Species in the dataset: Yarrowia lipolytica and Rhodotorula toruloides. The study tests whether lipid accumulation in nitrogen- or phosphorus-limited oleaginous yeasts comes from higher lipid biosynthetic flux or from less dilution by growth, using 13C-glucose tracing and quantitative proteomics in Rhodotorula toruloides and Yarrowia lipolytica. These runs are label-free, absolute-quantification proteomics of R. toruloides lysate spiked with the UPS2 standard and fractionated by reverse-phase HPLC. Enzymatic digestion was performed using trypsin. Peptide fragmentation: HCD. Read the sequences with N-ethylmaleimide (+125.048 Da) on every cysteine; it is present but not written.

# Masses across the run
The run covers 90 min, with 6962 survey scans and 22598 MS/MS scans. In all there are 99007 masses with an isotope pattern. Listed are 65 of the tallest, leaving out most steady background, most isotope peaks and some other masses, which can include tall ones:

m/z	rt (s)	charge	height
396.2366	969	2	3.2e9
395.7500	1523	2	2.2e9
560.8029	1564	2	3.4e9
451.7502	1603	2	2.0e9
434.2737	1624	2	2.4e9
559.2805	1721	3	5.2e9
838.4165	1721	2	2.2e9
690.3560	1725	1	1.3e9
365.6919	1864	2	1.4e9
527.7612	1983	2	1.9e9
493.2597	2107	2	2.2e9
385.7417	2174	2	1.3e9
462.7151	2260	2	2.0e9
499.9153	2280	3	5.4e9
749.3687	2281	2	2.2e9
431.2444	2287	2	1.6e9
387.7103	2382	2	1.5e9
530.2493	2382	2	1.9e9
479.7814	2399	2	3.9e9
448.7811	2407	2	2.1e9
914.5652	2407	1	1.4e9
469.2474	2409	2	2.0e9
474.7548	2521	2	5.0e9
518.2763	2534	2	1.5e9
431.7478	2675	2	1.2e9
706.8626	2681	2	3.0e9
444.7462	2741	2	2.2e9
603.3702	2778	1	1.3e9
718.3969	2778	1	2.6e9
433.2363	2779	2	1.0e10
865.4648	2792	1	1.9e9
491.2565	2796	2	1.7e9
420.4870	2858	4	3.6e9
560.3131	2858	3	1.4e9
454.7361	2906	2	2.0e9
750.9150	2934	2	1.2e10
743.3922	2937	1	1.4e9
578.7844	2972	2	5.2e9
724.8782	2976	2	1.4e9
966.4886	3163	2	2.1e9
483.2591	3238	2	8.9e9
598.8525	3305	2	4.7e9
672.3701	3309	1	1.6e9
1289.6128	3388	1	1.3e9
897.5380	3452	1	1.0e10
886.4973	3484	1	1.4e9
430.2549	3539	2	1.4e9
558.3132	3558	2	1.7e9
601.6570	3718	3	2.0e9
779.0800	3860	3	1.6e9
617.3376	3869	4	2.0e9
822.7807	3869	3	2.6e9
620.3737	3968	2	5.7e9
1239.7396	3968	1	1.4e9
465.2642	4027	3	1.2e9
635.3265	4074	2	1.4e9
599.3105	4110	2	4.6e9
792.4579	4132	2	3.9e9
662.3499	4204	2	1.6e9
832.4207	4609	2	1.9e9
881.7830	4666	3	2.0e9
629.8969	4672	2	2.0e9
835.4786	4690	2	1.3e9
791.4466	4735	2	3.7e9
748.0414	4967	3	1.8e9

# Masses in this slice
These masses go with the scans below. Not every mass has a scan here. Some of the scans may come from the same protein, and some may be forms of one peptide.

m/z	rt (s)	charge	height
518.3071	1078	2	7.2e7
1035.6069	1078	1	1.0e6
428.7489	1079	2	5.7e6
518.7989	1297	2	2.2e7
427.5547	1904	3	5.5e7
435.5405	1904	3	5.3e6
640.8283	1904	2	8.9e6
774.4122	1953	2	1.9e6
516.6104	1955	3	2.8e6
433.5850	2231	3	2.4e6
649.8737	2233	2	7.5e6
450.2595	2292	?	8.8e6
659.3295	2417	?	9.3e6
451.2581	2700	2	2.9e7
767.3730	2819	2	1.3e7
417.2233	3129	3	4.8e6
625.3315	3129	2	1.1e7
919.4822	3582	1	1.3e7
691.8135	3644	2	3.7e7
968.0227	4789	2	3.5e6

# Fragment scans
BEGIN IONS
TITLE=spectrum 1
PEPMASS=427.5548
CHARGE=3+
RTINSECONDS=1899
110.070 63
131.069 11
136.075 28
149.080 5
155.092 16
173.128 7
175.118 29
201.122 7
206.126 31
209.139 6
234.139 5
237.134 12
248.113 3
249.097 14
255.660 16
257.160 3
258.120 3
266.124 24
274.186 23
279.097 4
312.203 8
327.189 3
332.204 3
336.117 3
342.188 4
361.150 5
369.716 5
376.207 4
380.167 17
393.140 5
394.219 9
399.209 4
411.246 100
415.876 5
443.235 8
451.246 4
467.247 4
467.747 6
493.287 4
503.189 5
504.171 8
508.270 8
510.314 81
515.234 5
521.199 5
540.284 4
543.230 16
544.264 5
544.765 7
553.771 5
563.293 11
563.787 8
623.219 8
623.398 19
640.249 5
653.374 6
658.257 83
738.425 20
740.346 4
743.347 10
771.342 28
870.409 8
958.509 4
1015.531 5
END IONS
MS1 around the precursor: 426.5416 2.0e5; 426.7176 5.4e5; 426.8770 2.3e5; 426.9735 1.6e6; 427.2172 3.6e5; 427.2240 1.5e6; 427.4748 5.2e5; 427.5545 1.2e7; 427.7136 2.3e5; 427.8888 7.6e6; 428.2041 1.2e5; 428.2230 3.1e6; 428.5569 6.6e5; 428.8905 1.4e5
Peptide candidates:
#1 HQGGYDIVHVR 0.99
Ion assignments:
| m/z | ion |
|---|---|
| 175.12 | y1 |
| 274.19 | y2 |
| 411.25 | y3 |
| 206.13 | y3²⁺ |
| 510.31 | y4 |
| 255.66 | y4²⁺ |
| 623.40 | y5 |
| 312.20 | y5²⁺ |
| 738.43 | y6 |
| 369.72 | y6²⁺ |
| 451.25 | y7²⁺ |
| 958.51 | y8 |
| 1015.53 | y9 |
| 508.27 | y9²⁺ |
| 266.12 | b2 |
| 380.17 | b4 |
| 543.23 | b5 |
| 658.26 | b6 |
| 771.34 | b7 |
| 870.41 | b8 |
| 553.77 | b10²⁺ |
| 257.16 | y2-NH3 |
| 394.22 | y3-NH3 |
| 493.29 | y4-NH3 |
| 563.29 | y10-H2O²⁺ |
| 563.79 | y10-NH3²⁺ |
| 248.11 | b2-H2O |
| 249.10 | b2-NH3 |
| 640.25 | b6-H2O |
| 544.77 | b10-H2O²⁺ |
| 515.23 | a5 |
| 743.35 | a7 |
| 209.14 | internal VH-CO |
| 237.13 | internal VH |
| 279.10 | internal YD |
| 336.12 | internal GYD |
| 393.14 | internal GGYD |
| 110.07 | imm. H |
| 136.08 | imm. Y |

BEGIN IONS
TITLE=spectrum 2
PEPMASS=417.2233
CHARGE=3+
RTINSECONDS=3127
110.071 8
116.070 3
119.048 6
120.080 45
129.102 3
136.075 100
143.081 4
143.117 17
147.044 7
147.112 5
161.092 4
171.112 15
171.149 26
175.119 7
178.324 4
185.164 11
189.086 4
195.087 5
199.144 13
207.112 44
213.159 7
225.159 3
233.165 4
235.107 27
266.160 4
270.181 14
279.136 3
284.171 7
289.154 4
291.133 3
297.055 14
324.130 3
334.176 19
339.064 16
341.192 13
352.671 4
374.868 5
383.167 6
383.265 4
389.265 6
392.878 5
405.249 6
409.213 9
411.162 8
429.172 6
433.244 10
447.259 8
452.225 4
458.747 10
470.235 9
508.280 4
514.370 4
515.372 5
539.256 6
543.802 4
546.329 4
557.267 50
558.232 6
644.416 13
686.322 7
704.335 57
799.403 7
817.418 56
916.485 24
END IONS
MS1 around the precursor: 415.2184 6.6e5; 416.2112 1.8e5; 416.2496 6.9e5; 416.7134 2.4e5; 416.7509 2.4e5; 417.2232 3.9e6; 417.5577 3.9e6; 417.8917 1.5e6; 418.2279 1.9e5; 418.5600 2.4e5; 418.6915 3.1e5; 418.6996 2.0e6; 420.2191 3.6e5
Peptide candidates:
#1 YAVVLFSEGHK 0.99
Ion assignments:
| m/z | ion |
|---|---|
| 147.11 | y1 |
| 284.17 | y2 |
| 341.19 | y3 |
| 470.24 | y4 |
| 557.27 | y5 |
| 279.14 | y5²⁺ |
| 704.34 | y6 |
| 352.67 | y6²⁺ |
| 817.42 | y7 |
| 409.21 | y7²⁺ |
| 916.49 | y8 |
| 458.75 | y8²⁺ |
| 508.28 | y9²⁺ |
| 543.80 | y10²⁺ |
| 235.11 | b2 |
| 334.18 | b3 |
| 433.24 | b4 |
| 546.33 | b5 |
| 129.10 | y1-H2O |
| 266.16 | y2-H2O |
| 452.23 | y4-H2O |
| 539.26 | y5-H2O |
| 686.32 | y6-H2O |
| 799.40 | y7-H2O |
| 207.11 | a2 |
| 405.25 | a4 |
| 143.12 | internal AV-CO |
| 171.11 | internal AV |
| 171.15 | internal VV-CO |
| 185.16 | internal VL-CO |
| 195.09 | internal GH |
| 199.14 | internal VV |
| 213.16 | internal VL |
| 270.18 | internal AVV |
| 324.13 | internal EGH |
| 383.27 | internal AVVL |
| 411.16 | internal SEGH |
| 447.26 | internal VLFS |
| 110.07 | imm. H |
| 120.08 | imm. F |
| 136.08 | imm. Y |

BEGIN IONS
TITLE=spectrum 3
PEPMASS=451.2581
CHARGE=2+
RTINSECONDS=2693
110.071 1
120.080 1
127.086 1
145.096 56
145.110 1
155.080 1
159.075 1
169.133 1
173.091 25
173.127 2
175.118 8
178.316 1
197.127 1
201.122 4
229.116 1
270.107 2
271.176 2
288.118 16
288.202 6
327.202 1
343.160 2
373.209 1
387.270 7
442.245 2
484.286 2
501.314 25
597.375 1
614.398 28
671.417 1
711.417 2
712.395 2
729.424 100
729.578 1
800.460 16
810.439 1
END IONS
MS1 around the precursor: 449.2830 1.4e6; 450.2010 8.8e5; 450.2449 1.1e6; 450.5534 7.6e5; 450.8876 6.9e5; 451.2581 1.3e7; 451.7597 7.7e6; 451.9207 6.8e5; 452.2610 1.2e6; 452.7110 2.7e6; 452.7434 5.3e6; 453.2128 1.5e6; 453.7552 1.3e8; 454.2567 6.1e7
Peptide candidates:
#1 TADLNVLR 0.99
Ion assignments:
| m/z | ion |
|---|---|
| 175.12 | y1 |
| 288.20 | y2 |
| 387.27 | y3 |
| 501.31 | y4 |
| 614.40 | y5 |
| 729.42 | y6 |
| 800.46 | y7 |
| 173.09 | b2 |
| 288.12 | b3 |
| 271.18 | y2-NH3 |
| 484.29 | y4-NH3 |
| 597.38 | y5-NH3 |
| 711.42 | y6-H2O |
| 712.40 | y6-NH3 |
| 155.08 | b2-H2O |
| 270.11 | b3-H2O |
| 145.10 | a2 |
| 201.12 | internal DL-CO |
| 229.12 | internal DL |
| 327.20 | internal LNV |
| 343.16 | internal DLN |

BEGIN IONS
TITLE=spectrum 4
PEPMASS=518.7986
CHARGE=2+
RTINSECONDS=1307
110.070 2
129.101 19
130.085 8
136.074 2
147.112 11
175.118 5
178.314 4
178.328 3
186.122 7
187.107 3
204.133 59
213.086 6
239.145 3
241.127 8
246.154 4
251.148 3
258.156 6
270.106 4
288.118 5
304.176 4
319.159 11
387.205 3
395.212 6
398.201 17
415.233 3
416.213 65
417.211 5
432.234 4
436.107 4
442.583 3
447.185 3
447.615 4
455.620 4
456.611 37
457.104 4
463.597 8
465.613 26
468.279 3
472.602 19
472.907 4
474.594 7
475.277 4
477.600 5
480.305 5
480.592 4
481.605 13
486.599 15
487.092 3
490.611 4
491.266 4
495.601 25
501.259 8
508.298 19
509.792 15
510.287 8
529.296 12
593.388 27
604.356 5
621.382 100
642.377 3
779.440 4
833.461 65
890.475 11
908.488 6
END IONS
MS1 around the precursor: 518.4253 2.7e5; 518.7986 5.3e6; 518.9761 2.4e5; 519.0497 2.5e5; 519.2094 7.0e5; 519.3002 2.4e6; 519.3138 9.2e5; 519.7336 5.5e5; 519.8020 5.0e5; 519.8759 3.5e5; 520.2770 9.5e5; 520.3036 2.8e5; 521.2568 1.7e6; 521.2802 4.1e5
Peptide candidates:
#1 TRHLLPN[Deamidated]GK 0.99
Ion assignments:
| m/z | ion |
|---|---|
| 147.11 | y1 |
| 204.13 | y2 |
| 319.16 | y3 |
| 416.21 | y4 |
| 529.30 | y5 |
| 642.38 | y6 |
| 779.44 | y7 |
| 468.28 | y8²⁺ |
| 258.16 | b2 |
| 395.21 | b3 |
| 508.30 | b4 |
| 621.38 | b5 |
| 833.46 | b7 |
| 890.48 | b8 |
| 129.10 | y1-H2O |
| 130.09 | y1-NH3 |
| 186.12 | y2-H2O |
| 187.11 | y2-NH3 |
| 398.20 | y4-H2O |
| 241.13 | b2-NH3 |
| 491.27 | b4-NH3 |
| 604.36 | b5-NH3 |
| 480.31 | a4 |
| 593.39 | a5 |
| 509.79 | prec-H2O²⁺ |
| 510.29 | prec-NH3²⁺ |
| 213.09 | internal PN[Deamidated] |
| 251.15 | internal HL |
| 270.11 | internal PN[Deamidated]G |
| 110.07 | imm. H |

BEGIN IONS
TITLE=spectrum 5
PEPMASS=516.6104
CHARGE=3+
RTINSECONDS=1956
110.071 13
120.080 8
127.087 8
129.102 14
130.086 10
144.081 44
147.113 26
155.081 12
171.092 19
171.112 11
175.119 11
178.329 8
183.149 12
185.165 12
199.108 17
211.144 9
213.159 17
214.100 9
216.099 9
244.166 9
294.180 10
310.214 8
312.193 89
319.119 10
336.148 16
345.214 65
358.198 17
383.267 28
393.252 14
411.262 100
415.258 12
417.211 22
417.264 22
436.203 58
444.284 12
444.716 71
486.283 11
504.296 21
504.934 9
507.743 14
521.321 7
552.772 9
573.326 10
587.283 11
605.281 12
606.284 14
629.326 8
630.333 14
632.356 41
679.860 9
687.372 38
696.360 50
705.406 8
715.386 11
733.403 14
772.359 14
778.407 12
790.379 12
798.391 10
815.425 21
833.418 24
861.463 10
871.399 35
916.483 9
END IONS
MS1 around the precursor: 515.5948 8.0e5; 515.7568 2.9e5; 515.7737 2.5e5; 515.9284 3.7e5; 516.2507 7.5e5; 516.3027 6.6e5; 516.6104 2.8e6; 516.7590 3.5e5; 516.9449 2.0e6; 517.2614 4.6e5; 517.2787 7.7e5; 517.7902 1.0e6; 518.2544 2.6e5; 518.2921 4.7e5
Peptide candidates:
#1 RFLSQTQNEVPTK 0.99
Ion assignments:
| m/z | ion |
|---|---|
| 147.11 | y1 |
| 345.21 | y3 |
| 444.28 | y4 |
| 573.33 | y5 |
| 687.37 | y6 |
| 815.43 | y7 |
| 916.48 | y8 |
| 696.36 | y12²⁺ |
| 417.26 | b3 |
| 504.30 | b4 |
| 632.36 | b5 |
| 733.40 | b6 |
| 861.46 | b7 |
| 552.77 | b9²⁺ |
| 129.10 | y1-H2O |
| 130.09 | y1-NH3 |
| 144.08 | b2-NH3²⁺ |
| 486.28 | b4-H2O |
| 715.39 | b6-H2O |
| 358.20 | b6-H2O²⁺ |
| 705.41 | a6 |
| 120.08 | imm. F |

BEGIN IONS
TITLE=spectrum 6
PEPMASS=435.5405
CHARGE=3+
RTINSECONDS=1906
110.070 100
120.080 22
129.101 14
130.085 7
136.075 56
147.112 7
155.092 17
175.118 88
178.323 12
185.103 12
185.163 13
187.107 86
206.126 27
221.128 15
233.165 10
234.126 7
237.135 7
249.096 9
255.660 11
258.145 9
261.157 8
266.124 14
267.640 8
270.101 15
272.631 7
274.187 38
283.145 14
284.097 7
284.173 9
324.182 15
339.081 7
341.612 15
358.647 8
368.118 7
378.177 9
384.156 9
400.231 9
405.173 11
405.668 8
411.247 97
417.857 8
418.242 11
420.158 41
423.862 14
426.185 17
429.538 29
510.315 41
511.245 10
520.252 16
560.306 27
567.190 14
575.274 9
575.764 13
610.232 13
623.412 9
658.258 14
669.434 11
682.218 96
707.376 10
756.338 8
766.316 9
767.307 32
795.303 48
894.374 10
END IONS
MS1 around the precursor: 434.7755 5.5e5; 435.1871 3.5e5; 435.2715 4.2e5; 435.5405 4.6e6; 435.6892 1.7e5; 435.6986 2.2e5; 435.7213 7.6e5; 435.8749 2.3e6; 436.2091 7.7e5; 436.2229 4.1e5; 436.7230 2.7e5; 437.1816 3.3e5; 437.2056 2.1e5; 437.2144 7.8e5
Peptide candidates: none found

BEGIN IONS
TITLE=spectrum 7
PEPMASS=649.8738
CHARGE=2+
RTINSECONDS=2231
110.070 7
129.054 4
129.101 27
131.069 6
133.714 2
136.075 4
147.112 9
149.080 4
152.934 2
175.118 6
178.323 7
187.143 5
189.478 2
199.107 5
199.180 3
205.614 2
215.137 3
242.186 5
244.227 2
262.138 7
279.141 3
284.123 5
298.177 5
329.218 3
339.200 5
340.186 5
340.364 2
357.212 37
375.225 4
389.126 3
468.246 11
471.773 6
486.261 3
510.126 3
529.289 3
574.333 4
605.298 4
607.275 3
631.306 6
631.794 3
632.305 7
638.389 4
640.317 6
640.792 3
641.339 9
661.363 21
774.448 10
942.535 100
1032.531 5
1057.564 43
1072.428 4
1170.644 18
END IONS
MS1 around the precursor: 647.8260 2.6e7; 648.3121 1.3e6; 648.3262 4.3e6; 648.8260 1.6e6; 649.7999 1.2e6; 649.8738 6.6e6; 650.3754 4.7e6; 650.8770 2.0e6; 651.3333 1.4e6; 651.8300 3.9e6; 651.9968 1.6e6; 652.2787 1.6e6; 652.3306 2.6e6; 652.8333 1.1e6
Peptide candidates:
#1 KLDPALSATVQR 0.99
Ion assignments:
| m/z | ion |
|---|---|
| 175.12 | y1 |
| 574.33 | y5 |
| 661.36 | y6 |
| 774.45 | y7 |
| 942.54 | y9 |
| 471.77 | y9²⁺ |
| 1057.56 | y10 |
| 529.29 | y10²⁺ |
| 1170.64 | y11 |
| 242.19 | b2 |
| 357.21 | b3 |
| 638.39 | b6 |
| 486.26 | y4-NH3 |
| 339.20 | b3-H2O |
| 340.19 | b3-NH3 |
| 329.22 | a3 |
| 284.12 | internal DPA |

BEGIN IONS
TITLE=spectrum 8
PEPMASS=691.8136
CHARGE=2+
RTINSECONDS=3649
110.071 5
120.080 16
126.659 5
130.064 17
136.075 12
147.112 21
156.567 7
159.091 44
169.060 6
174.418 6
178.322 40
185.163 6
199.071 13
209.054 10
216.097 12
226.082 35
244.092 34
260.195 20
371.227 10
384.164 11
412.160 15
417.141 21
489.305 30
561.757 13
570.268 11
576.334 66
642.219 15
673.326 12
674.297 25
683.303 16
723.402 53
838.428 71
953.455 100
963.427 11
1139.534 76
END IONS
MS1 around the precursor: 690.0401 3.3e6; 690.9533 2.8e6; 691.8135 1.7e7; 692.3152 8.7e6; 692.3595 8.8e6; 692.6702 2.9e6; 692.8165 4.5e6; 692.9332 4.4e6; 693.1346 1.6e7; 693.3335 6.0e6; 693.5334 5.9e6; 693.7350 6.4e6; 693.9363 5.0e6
Peptide candidates:
#1 ENWDDFSTQLK 0.99
Ion assignments:
| m/z | ion |
|---|---|
| 147.11 | y1 |
| 260.20 | y2 |
| 489.31 | y4 |
| 576.33 | y5 |
| 723.40 | y6 |
| 838.43 | y7 |
| 953.46 | y8 |
| 1139.53 | y9 |
| 570.27 | y9²⁺ |
| 244.09 | b2 |
| 371.23 | y3-NH3 |
| 561.76 | y9-NH3²⁺ |
| 226.08 | b2-H2O |
| 412.16 | b3-H2O |
| 642.22 | b5-H2O |
| 216.10 | a2 |
| 683.30 | prec-NH3²⁺ |
| 417.14 | internal WDD |
| 120.08 | imm. F |
| 159.09 | imm. W |

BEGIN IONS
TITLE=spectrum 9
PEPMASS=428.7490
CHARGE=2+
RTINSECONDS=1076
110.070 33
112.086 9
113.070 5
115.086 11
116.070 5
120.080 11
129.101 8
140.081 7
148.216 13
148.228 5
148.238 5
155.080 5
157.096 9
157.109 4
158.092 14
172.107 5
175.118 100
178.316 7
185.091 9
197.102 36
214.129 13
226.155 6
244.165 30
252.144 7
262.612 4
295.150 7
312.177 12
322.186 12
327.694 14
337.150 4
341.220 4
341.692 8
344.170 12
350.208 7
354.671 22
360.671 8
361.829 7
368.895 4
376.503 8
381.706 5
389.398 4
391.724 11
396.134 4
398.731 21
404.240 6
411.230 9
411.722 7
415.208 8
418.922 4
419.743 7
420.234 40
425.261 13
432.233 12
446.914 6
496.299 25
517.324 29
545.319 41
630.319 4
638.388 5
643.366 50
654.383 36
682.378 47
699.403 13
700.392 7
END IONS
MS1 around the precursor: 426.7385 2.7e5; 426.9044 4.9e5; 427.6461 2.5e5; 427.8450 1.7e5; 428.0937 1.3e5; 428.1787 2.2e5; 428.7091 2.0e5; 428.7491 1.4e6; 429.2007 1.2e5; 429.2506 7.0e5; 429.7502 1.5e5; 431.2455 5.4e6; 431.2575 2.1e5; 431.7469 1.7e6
Peptide candidates:
#1 GRFAIHR 0.85
Ion assignments:
| m/z | ion |
|---|---|
| 175.12 | y1 |
| 312.18 | y2 |
| 425.26 | y3 |
| 496.30 | y4 |
| 643.37 | y5 |
| 322.19 | y5²⁺ |
| 214.13 | b2 |
| 432.23 | b4 |
| 545.32 | b5 |
| 682.38 | b6 |
| 341.69 | b6²⁺ |
| 157.11 | y1-H2O |
| 158.09 | y1-NH3 |
| 295.15 | y2-NH3 |
| 391.72 | y6-NH3²⁺ |
| 197.10 | b2-NH3 |
| 344.17 | b3-NH3 |
| 415.21 | b4-NH3 |
| 404.24 | a4 |
| 517.32 | a5 |
| 654.38 | a6 |
| 419.74 | prec-H2O²⁺ |
| 420.23 | prec-NH3²⁺ |
| 110.07 | imm. H |
| 112.09 | imm. R-NH3 |
| 120.08 | imm. F |

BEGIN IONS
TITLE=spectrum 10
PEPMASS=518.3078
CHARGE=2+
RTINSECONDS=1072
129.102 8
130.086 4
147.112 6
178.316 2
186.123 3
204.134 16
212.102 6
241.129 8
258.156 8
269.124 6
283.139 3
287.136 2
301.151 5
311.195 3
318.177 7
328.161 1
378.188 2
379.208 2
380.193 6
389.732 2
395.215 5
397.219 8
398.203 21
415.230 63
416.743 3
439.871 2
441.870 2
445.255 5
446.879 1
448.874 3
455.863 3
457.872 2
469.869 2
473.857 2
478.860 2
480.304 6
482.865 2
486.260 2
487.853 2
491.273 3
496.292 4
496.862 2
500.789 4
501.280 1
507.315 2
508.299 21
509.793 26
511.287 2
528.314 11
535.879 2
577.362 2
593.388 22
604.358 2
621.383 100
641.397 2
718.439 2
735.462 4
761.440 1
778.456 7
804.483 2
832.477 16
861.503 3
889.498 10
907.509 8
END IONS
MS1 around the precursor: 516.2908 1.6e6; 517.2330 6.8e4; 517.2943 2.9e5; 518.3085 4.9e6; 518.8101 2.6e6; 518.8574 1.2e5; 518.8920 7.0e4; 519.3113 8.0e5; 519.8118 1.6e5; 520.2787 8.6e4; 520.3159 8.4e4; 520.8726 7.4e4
Compared with scan 4, the neutral mass is about 0.98 Da lighter. Recurring here: scan 4's b2, b3, b4, b5, y1 and y2. Shifted by that mass: that scan's b7 to 832.48, b8 to 889.50, y3 to 318.18, y4 to 415.23, y5 to 528.31.
Peptide candidates:
#1 TRHLLPNGK 0.99
Ion assignments:
| m/z | ion |
|---|---|
| 147.11 | y1 |
| 204.13 | y2 |
| 318.18 | y3 |
| 415.23 | y4 |
| 528.31 | y5 |
| 641.40 | y6 |
| 778.46 | y7 |
| 389.73 | y7²⁺ |
| 258.16 | b2 |
| 395.22 | b3 |
| 508.30 | b4 |
| 621.38 | b5 |
| 311.20 | b5²⁺ |
| 718.44 | b6 |
| 832.48 | b7 |
| 416.74 | b7²⁺ |
| 889.50 | b8 |
| 445.26 | b8²⁺ |
| 129.10 | y1-H2O |
| 130.09 | y1-NH3 |
| 186.12 | y2-H2O |
| 301.15 | y3-NH3 |
| 397.22 | y4-H2O |
| 398.20 | y4-NH3 |
| 511.29 | y5-NH3 |
| 241.13 | b2-NH3 |
| 378.19 | b3-NH3 |
| 491.27 | b4-NH3 |
| 604.36 | b5-NH3 |
| 480.30 | a4 |
| 593.39 | a5 |
| 804.48 | a7 |
| 861.50 | a8 |
| 509.79 | prec-NH3²⁺ |
| 212.10 | internal PN |
| 269.12 | internal PNG |

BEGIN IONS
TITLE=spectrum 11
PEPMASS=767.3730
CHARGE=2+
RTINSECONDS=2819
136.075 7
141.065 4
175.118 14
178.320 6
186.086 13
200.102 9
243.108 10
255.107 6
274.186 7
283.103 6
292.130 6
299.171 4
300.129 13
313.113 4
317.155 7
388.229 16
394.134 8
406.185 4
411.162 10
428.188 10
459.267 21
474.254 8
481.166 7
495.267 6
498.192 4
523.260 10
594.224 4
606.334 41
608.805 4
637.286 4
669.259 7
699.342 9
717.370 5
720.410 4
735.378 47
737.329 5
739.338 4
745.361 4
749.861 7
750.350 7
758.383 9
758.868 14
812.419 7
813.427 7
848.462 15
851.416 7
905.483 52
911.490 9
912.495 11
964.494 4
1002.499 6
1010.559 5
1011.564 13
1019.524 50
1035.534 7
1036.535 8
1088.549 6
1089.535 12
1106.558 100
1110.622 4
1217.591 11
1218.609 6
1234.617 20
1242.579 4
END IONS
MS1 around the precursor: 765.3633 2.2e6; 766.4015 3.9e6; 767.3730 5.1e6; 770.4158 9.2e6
Peptide candidates:
#1 GGANQSNGLEFANVR 0.99
Ion assignments:
| m/z | ion |
|---|---|
| 175.12 | y1 |
| 274.19 | y2 |
| 388.23 | y3 |
| 459.27 | y4 |
| 606.33 | y5 |
| 735.38 | y6 |
| 848.46 | y7 |
| 905.48 | y8 |
| 1019.52 | y9 |
| 1106.56 | y10 |
| 1234.62 | y11 |
| 186.09 | b3 |
| 300.13 | b4 |
| 428.19 | b5 |
| 717.37 | y6-H2O |
| 1002.50 | y9-NH3 |
| 1088.55 | y10-H2O |
| 1089.54 | y10-NH3 |
| 1217.59 | y11-NH3 |
| 608.81 | y11-H2O²⁺ |
| 283.10 | b4-NH3 |
| 411.16 | b5-NH3 |
| 498.19 | b6-NH3 |
| 669.26 | b8-NH3 |
| 243.11 | internal NQ |

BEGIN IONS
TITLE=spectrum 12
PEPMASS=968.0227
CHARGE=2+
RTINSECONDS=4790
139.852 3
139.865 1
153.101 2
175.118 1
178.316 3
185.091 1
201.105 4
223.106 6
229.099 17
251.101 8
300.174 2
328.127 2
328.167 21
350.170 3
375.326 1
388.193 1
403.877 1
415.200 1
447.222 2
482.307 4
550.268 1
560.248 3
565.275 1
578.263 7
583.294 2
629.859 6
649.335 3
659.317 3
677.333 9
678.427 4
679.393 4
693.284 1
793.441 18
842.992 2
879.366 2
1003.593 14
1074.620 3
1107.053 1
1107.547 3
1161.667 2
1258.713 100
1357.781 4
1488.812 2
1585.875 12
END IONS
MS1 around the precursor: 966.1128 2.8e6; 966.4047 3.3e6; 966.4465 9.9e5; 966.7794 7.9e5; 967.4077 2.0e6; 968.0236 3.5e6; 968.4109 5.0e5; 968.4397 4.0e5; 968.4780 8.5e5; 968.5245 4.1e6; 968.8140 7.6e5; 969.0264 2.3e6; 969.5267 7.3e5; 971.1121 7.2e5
Peptide candidates:
#1 SYVPMVPSAPVEPVPPLR 0.99
Ion assignments:
| m/z | ion |
|---|---|
| 175.12 | y1 |
| 482.31 | y4 |
| 678.43 | y6 |
| 1003.59 | y9 |
| 1074.62 | y10 |
| 1161.67 | y11 |
| 1258.71 | y12 |
| 629.86 | y12²⁺ |
| 1357.78 | y13 |
| 679.39 | y13²⁺ |
| 1488.81 | y14 |
| 1585.88 | y15 |
| 793.44 | y15²⁺ |
| 251.10 | b2 |
| 350.17 | b3 |
| 447.22 | b4 |
| 578.26 | b5 |
| 677.33 | b6 |
| 560.25 | b5-H2O |
| 659.32 | b6-H2O |
| 223.11 | a2 |
| 550.27 | a5 |
| 649.34 | a6 |
| 185.09 | internal PS |
| 201.11 | internal PM-CO |
| 229.10 | internal PM |
| 328.17 | internal VPM |
| 415.20 | internal MVPS |
| 583.29 | internal PMVPSA |

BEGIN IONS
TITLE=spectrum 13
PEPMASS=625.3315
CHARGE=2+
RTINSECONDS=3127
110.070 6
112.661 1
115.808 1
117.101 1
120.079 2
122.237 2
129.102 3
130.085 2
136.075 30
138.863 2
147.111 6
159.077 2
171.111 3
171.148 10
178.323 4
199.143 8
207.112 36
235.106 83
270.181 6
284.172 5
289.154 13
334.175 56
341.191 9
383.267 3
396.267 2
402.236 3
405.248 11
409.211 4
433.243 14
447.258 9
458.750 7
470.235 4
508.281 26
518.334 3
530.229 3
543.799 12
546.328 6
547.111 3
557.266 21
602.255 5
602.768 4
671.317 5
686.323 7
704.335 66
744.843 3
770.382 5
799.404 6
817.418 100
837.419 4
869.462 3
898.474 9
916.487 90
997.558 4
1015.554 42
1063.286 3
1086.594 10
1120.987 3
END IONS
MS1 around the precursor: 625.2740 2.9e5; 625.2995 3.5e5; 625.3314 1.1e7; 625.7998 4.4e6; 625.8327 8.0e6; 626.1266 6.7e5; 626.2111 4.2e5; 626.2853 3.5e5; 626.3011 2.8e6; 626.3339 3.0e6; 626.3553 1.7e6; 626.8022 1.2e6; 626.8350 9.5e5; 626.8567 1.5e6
Same neutral mass as scan 2, at another charge and at about the same time. Shared peaks include scan 2's y5, y6, y7, y7²⁺, y8, y8²⁺, y9²⁺ and y10²⁺.
Peptide candidates:
#1 YAVVLFSEGHK 0.99
Ion assignments:
| m/z | ion |
|---|---|
| 147.11 | y1 |
| 284.17 | y2 |
| 341.19 | y3 |
| 470.24 | y4 |
| 557.27 | y5 |
| 704.34 | y6 |
| 817.42 | y7 |
| 409.21 | y7²⁺ |
| 916.49 | y8 |
| 458.75 | y8²⁺ |
| 1015.55 | y9 |
| 508.28 | y9²⁺ |
| 1086.59 | y10 |
| 543.80 | y10²⁺ |
| 235.11 | b2 |
| 334.18 | b3 |
| 433.24 | b4 |
| 546.33 | b5 |
| 129.10 | y1-H2O |
| 130.09 | y1-NH3 |
| 686.32 | y6-H2O |
| 799.40 | y7-H2O |
| 898.47 | y8-H2O |
| 207.11 | a2 |
| 405.25 | a4 |
| 518.33 | a5 |
| 171.11 | internal AV |
| 171.15 | internal VV-CO |
| 199.14 | internal VV |
| 270.18 | internal AVV |
| 383.27 | internal AVVL |
| 447.26 | internal VLFS |
| 110.07 | imm. H |
| 120.08 | imm. F |
| 136.08 | imm. Y |

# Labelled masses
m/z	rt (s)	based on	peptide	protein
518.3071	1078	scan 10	TRHLLPNGK	60S ribosomal protein L32 (A0A061BI04)
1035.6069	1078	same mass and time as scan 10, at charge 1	TRHLLPNGK	60S ribosomal protein L32 (A0A061BI04)
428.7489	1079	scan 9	GRFAIHR	40S ribosomal protein S4 (A0A2T0AHZ5)
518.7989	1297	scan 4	TRHLLPN[Deamidated]GK	60S ribosomal protein L32 (A0A061BI04)
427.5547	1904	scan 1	HQGGYDIVHVR	40S ribosomal protein S4 (A0A2T0AHZ5)
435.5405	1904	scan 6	unknown	-
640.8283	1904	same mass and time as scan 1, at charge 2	HQGGYDIVHVR	40S ribosomal protein S4 (A0A2T0AHZ5)
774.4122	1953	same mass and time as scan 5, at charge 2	RFLSQTQNEVPTK	Mitochondrial protein Pet127-domain containing protein (A0A0K3CIE5)
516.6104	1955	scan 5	RFLSQTQNEVPTK	Mitochondrial protein Pet127-domain containing protein (A0A0K3CIE5)
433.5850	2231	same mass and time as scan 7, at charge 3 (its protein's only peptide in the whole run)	KLDPALSATVQR	Nonribosomal peptide synthetase 4 (A0A0K3CCY9) (rests on one peptide)
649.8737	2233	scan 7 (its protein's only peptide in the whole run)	KLDPALSATVQR	Nonribosomal peptide synthetase 4 (A0A0K3CCY9) (rests on one peptide)
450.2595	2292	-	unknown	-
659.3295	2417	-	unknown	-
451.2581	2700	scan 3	TADLNVLR	Mitochondrial protein Pet127-domain containing protein (A0A0K3CIE5)
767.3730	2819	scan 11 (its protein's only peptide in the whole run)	GGANQSNGLEFANVR	non-specific serine/threonine protein kinase (A0A0K3CCE8) (rests on one peptide)
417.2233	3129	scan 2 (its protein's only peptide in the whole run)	YAVVLFSEGHK	Sugar phosphate phosphatase (A0A061BH11) (rests on one peptide)
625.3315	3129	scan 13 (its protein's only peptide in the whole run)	YAVVLFSEGHK	Sugar phosphate phosphatase (A0A061BH11) (rests on one peptide)
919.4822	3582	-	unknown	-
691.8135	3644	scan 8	ENWDDFSTQLK	BY PROTMAP: gi|342320357|gb|EGU12298.1| Proteophosphoglycan 5 [Rhodotorula glutinis ATCC 204091] (A0A0K3CPJ8)
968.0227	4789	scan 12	SYVPMVPSAPVEPVPPLR	BY PROTMAP: gi|342320357|gb|EGU12298.1| Proteophosphoglycan 5 [Rhodotorula glutinis ATCC 204091] (A0A0K3CPJ8)

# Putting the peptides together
- Scans 1 and 9: 2 peptides of 40S ribosomal protein S4 (AAT19DRAFT_8696, A0A2T0AHZ5). These scans cover residues 107-113 and 201-211 of its 264 residues.
- Scans 3 and 5: 2 peptides of Mitochondrial protein Pet127-domain containing protein (FGENESH: predicted gene_5.397, A0A0K3CIE5). These scans cover residues 154-166 and 592-599 of its 1017 residues.
- Scans 8 and 12: 2 peptides of BY PROTMAP: gi|342320357|gb|EGU12298.1| Proteophosphoglycan 5 [Rhodotorula glutinis ATCC 204091] (FGENESH: predicted gene_18.66, A0A0K3CPJ8). These scans cover residues 57-67 and 1097-1114 of its 3016 residues.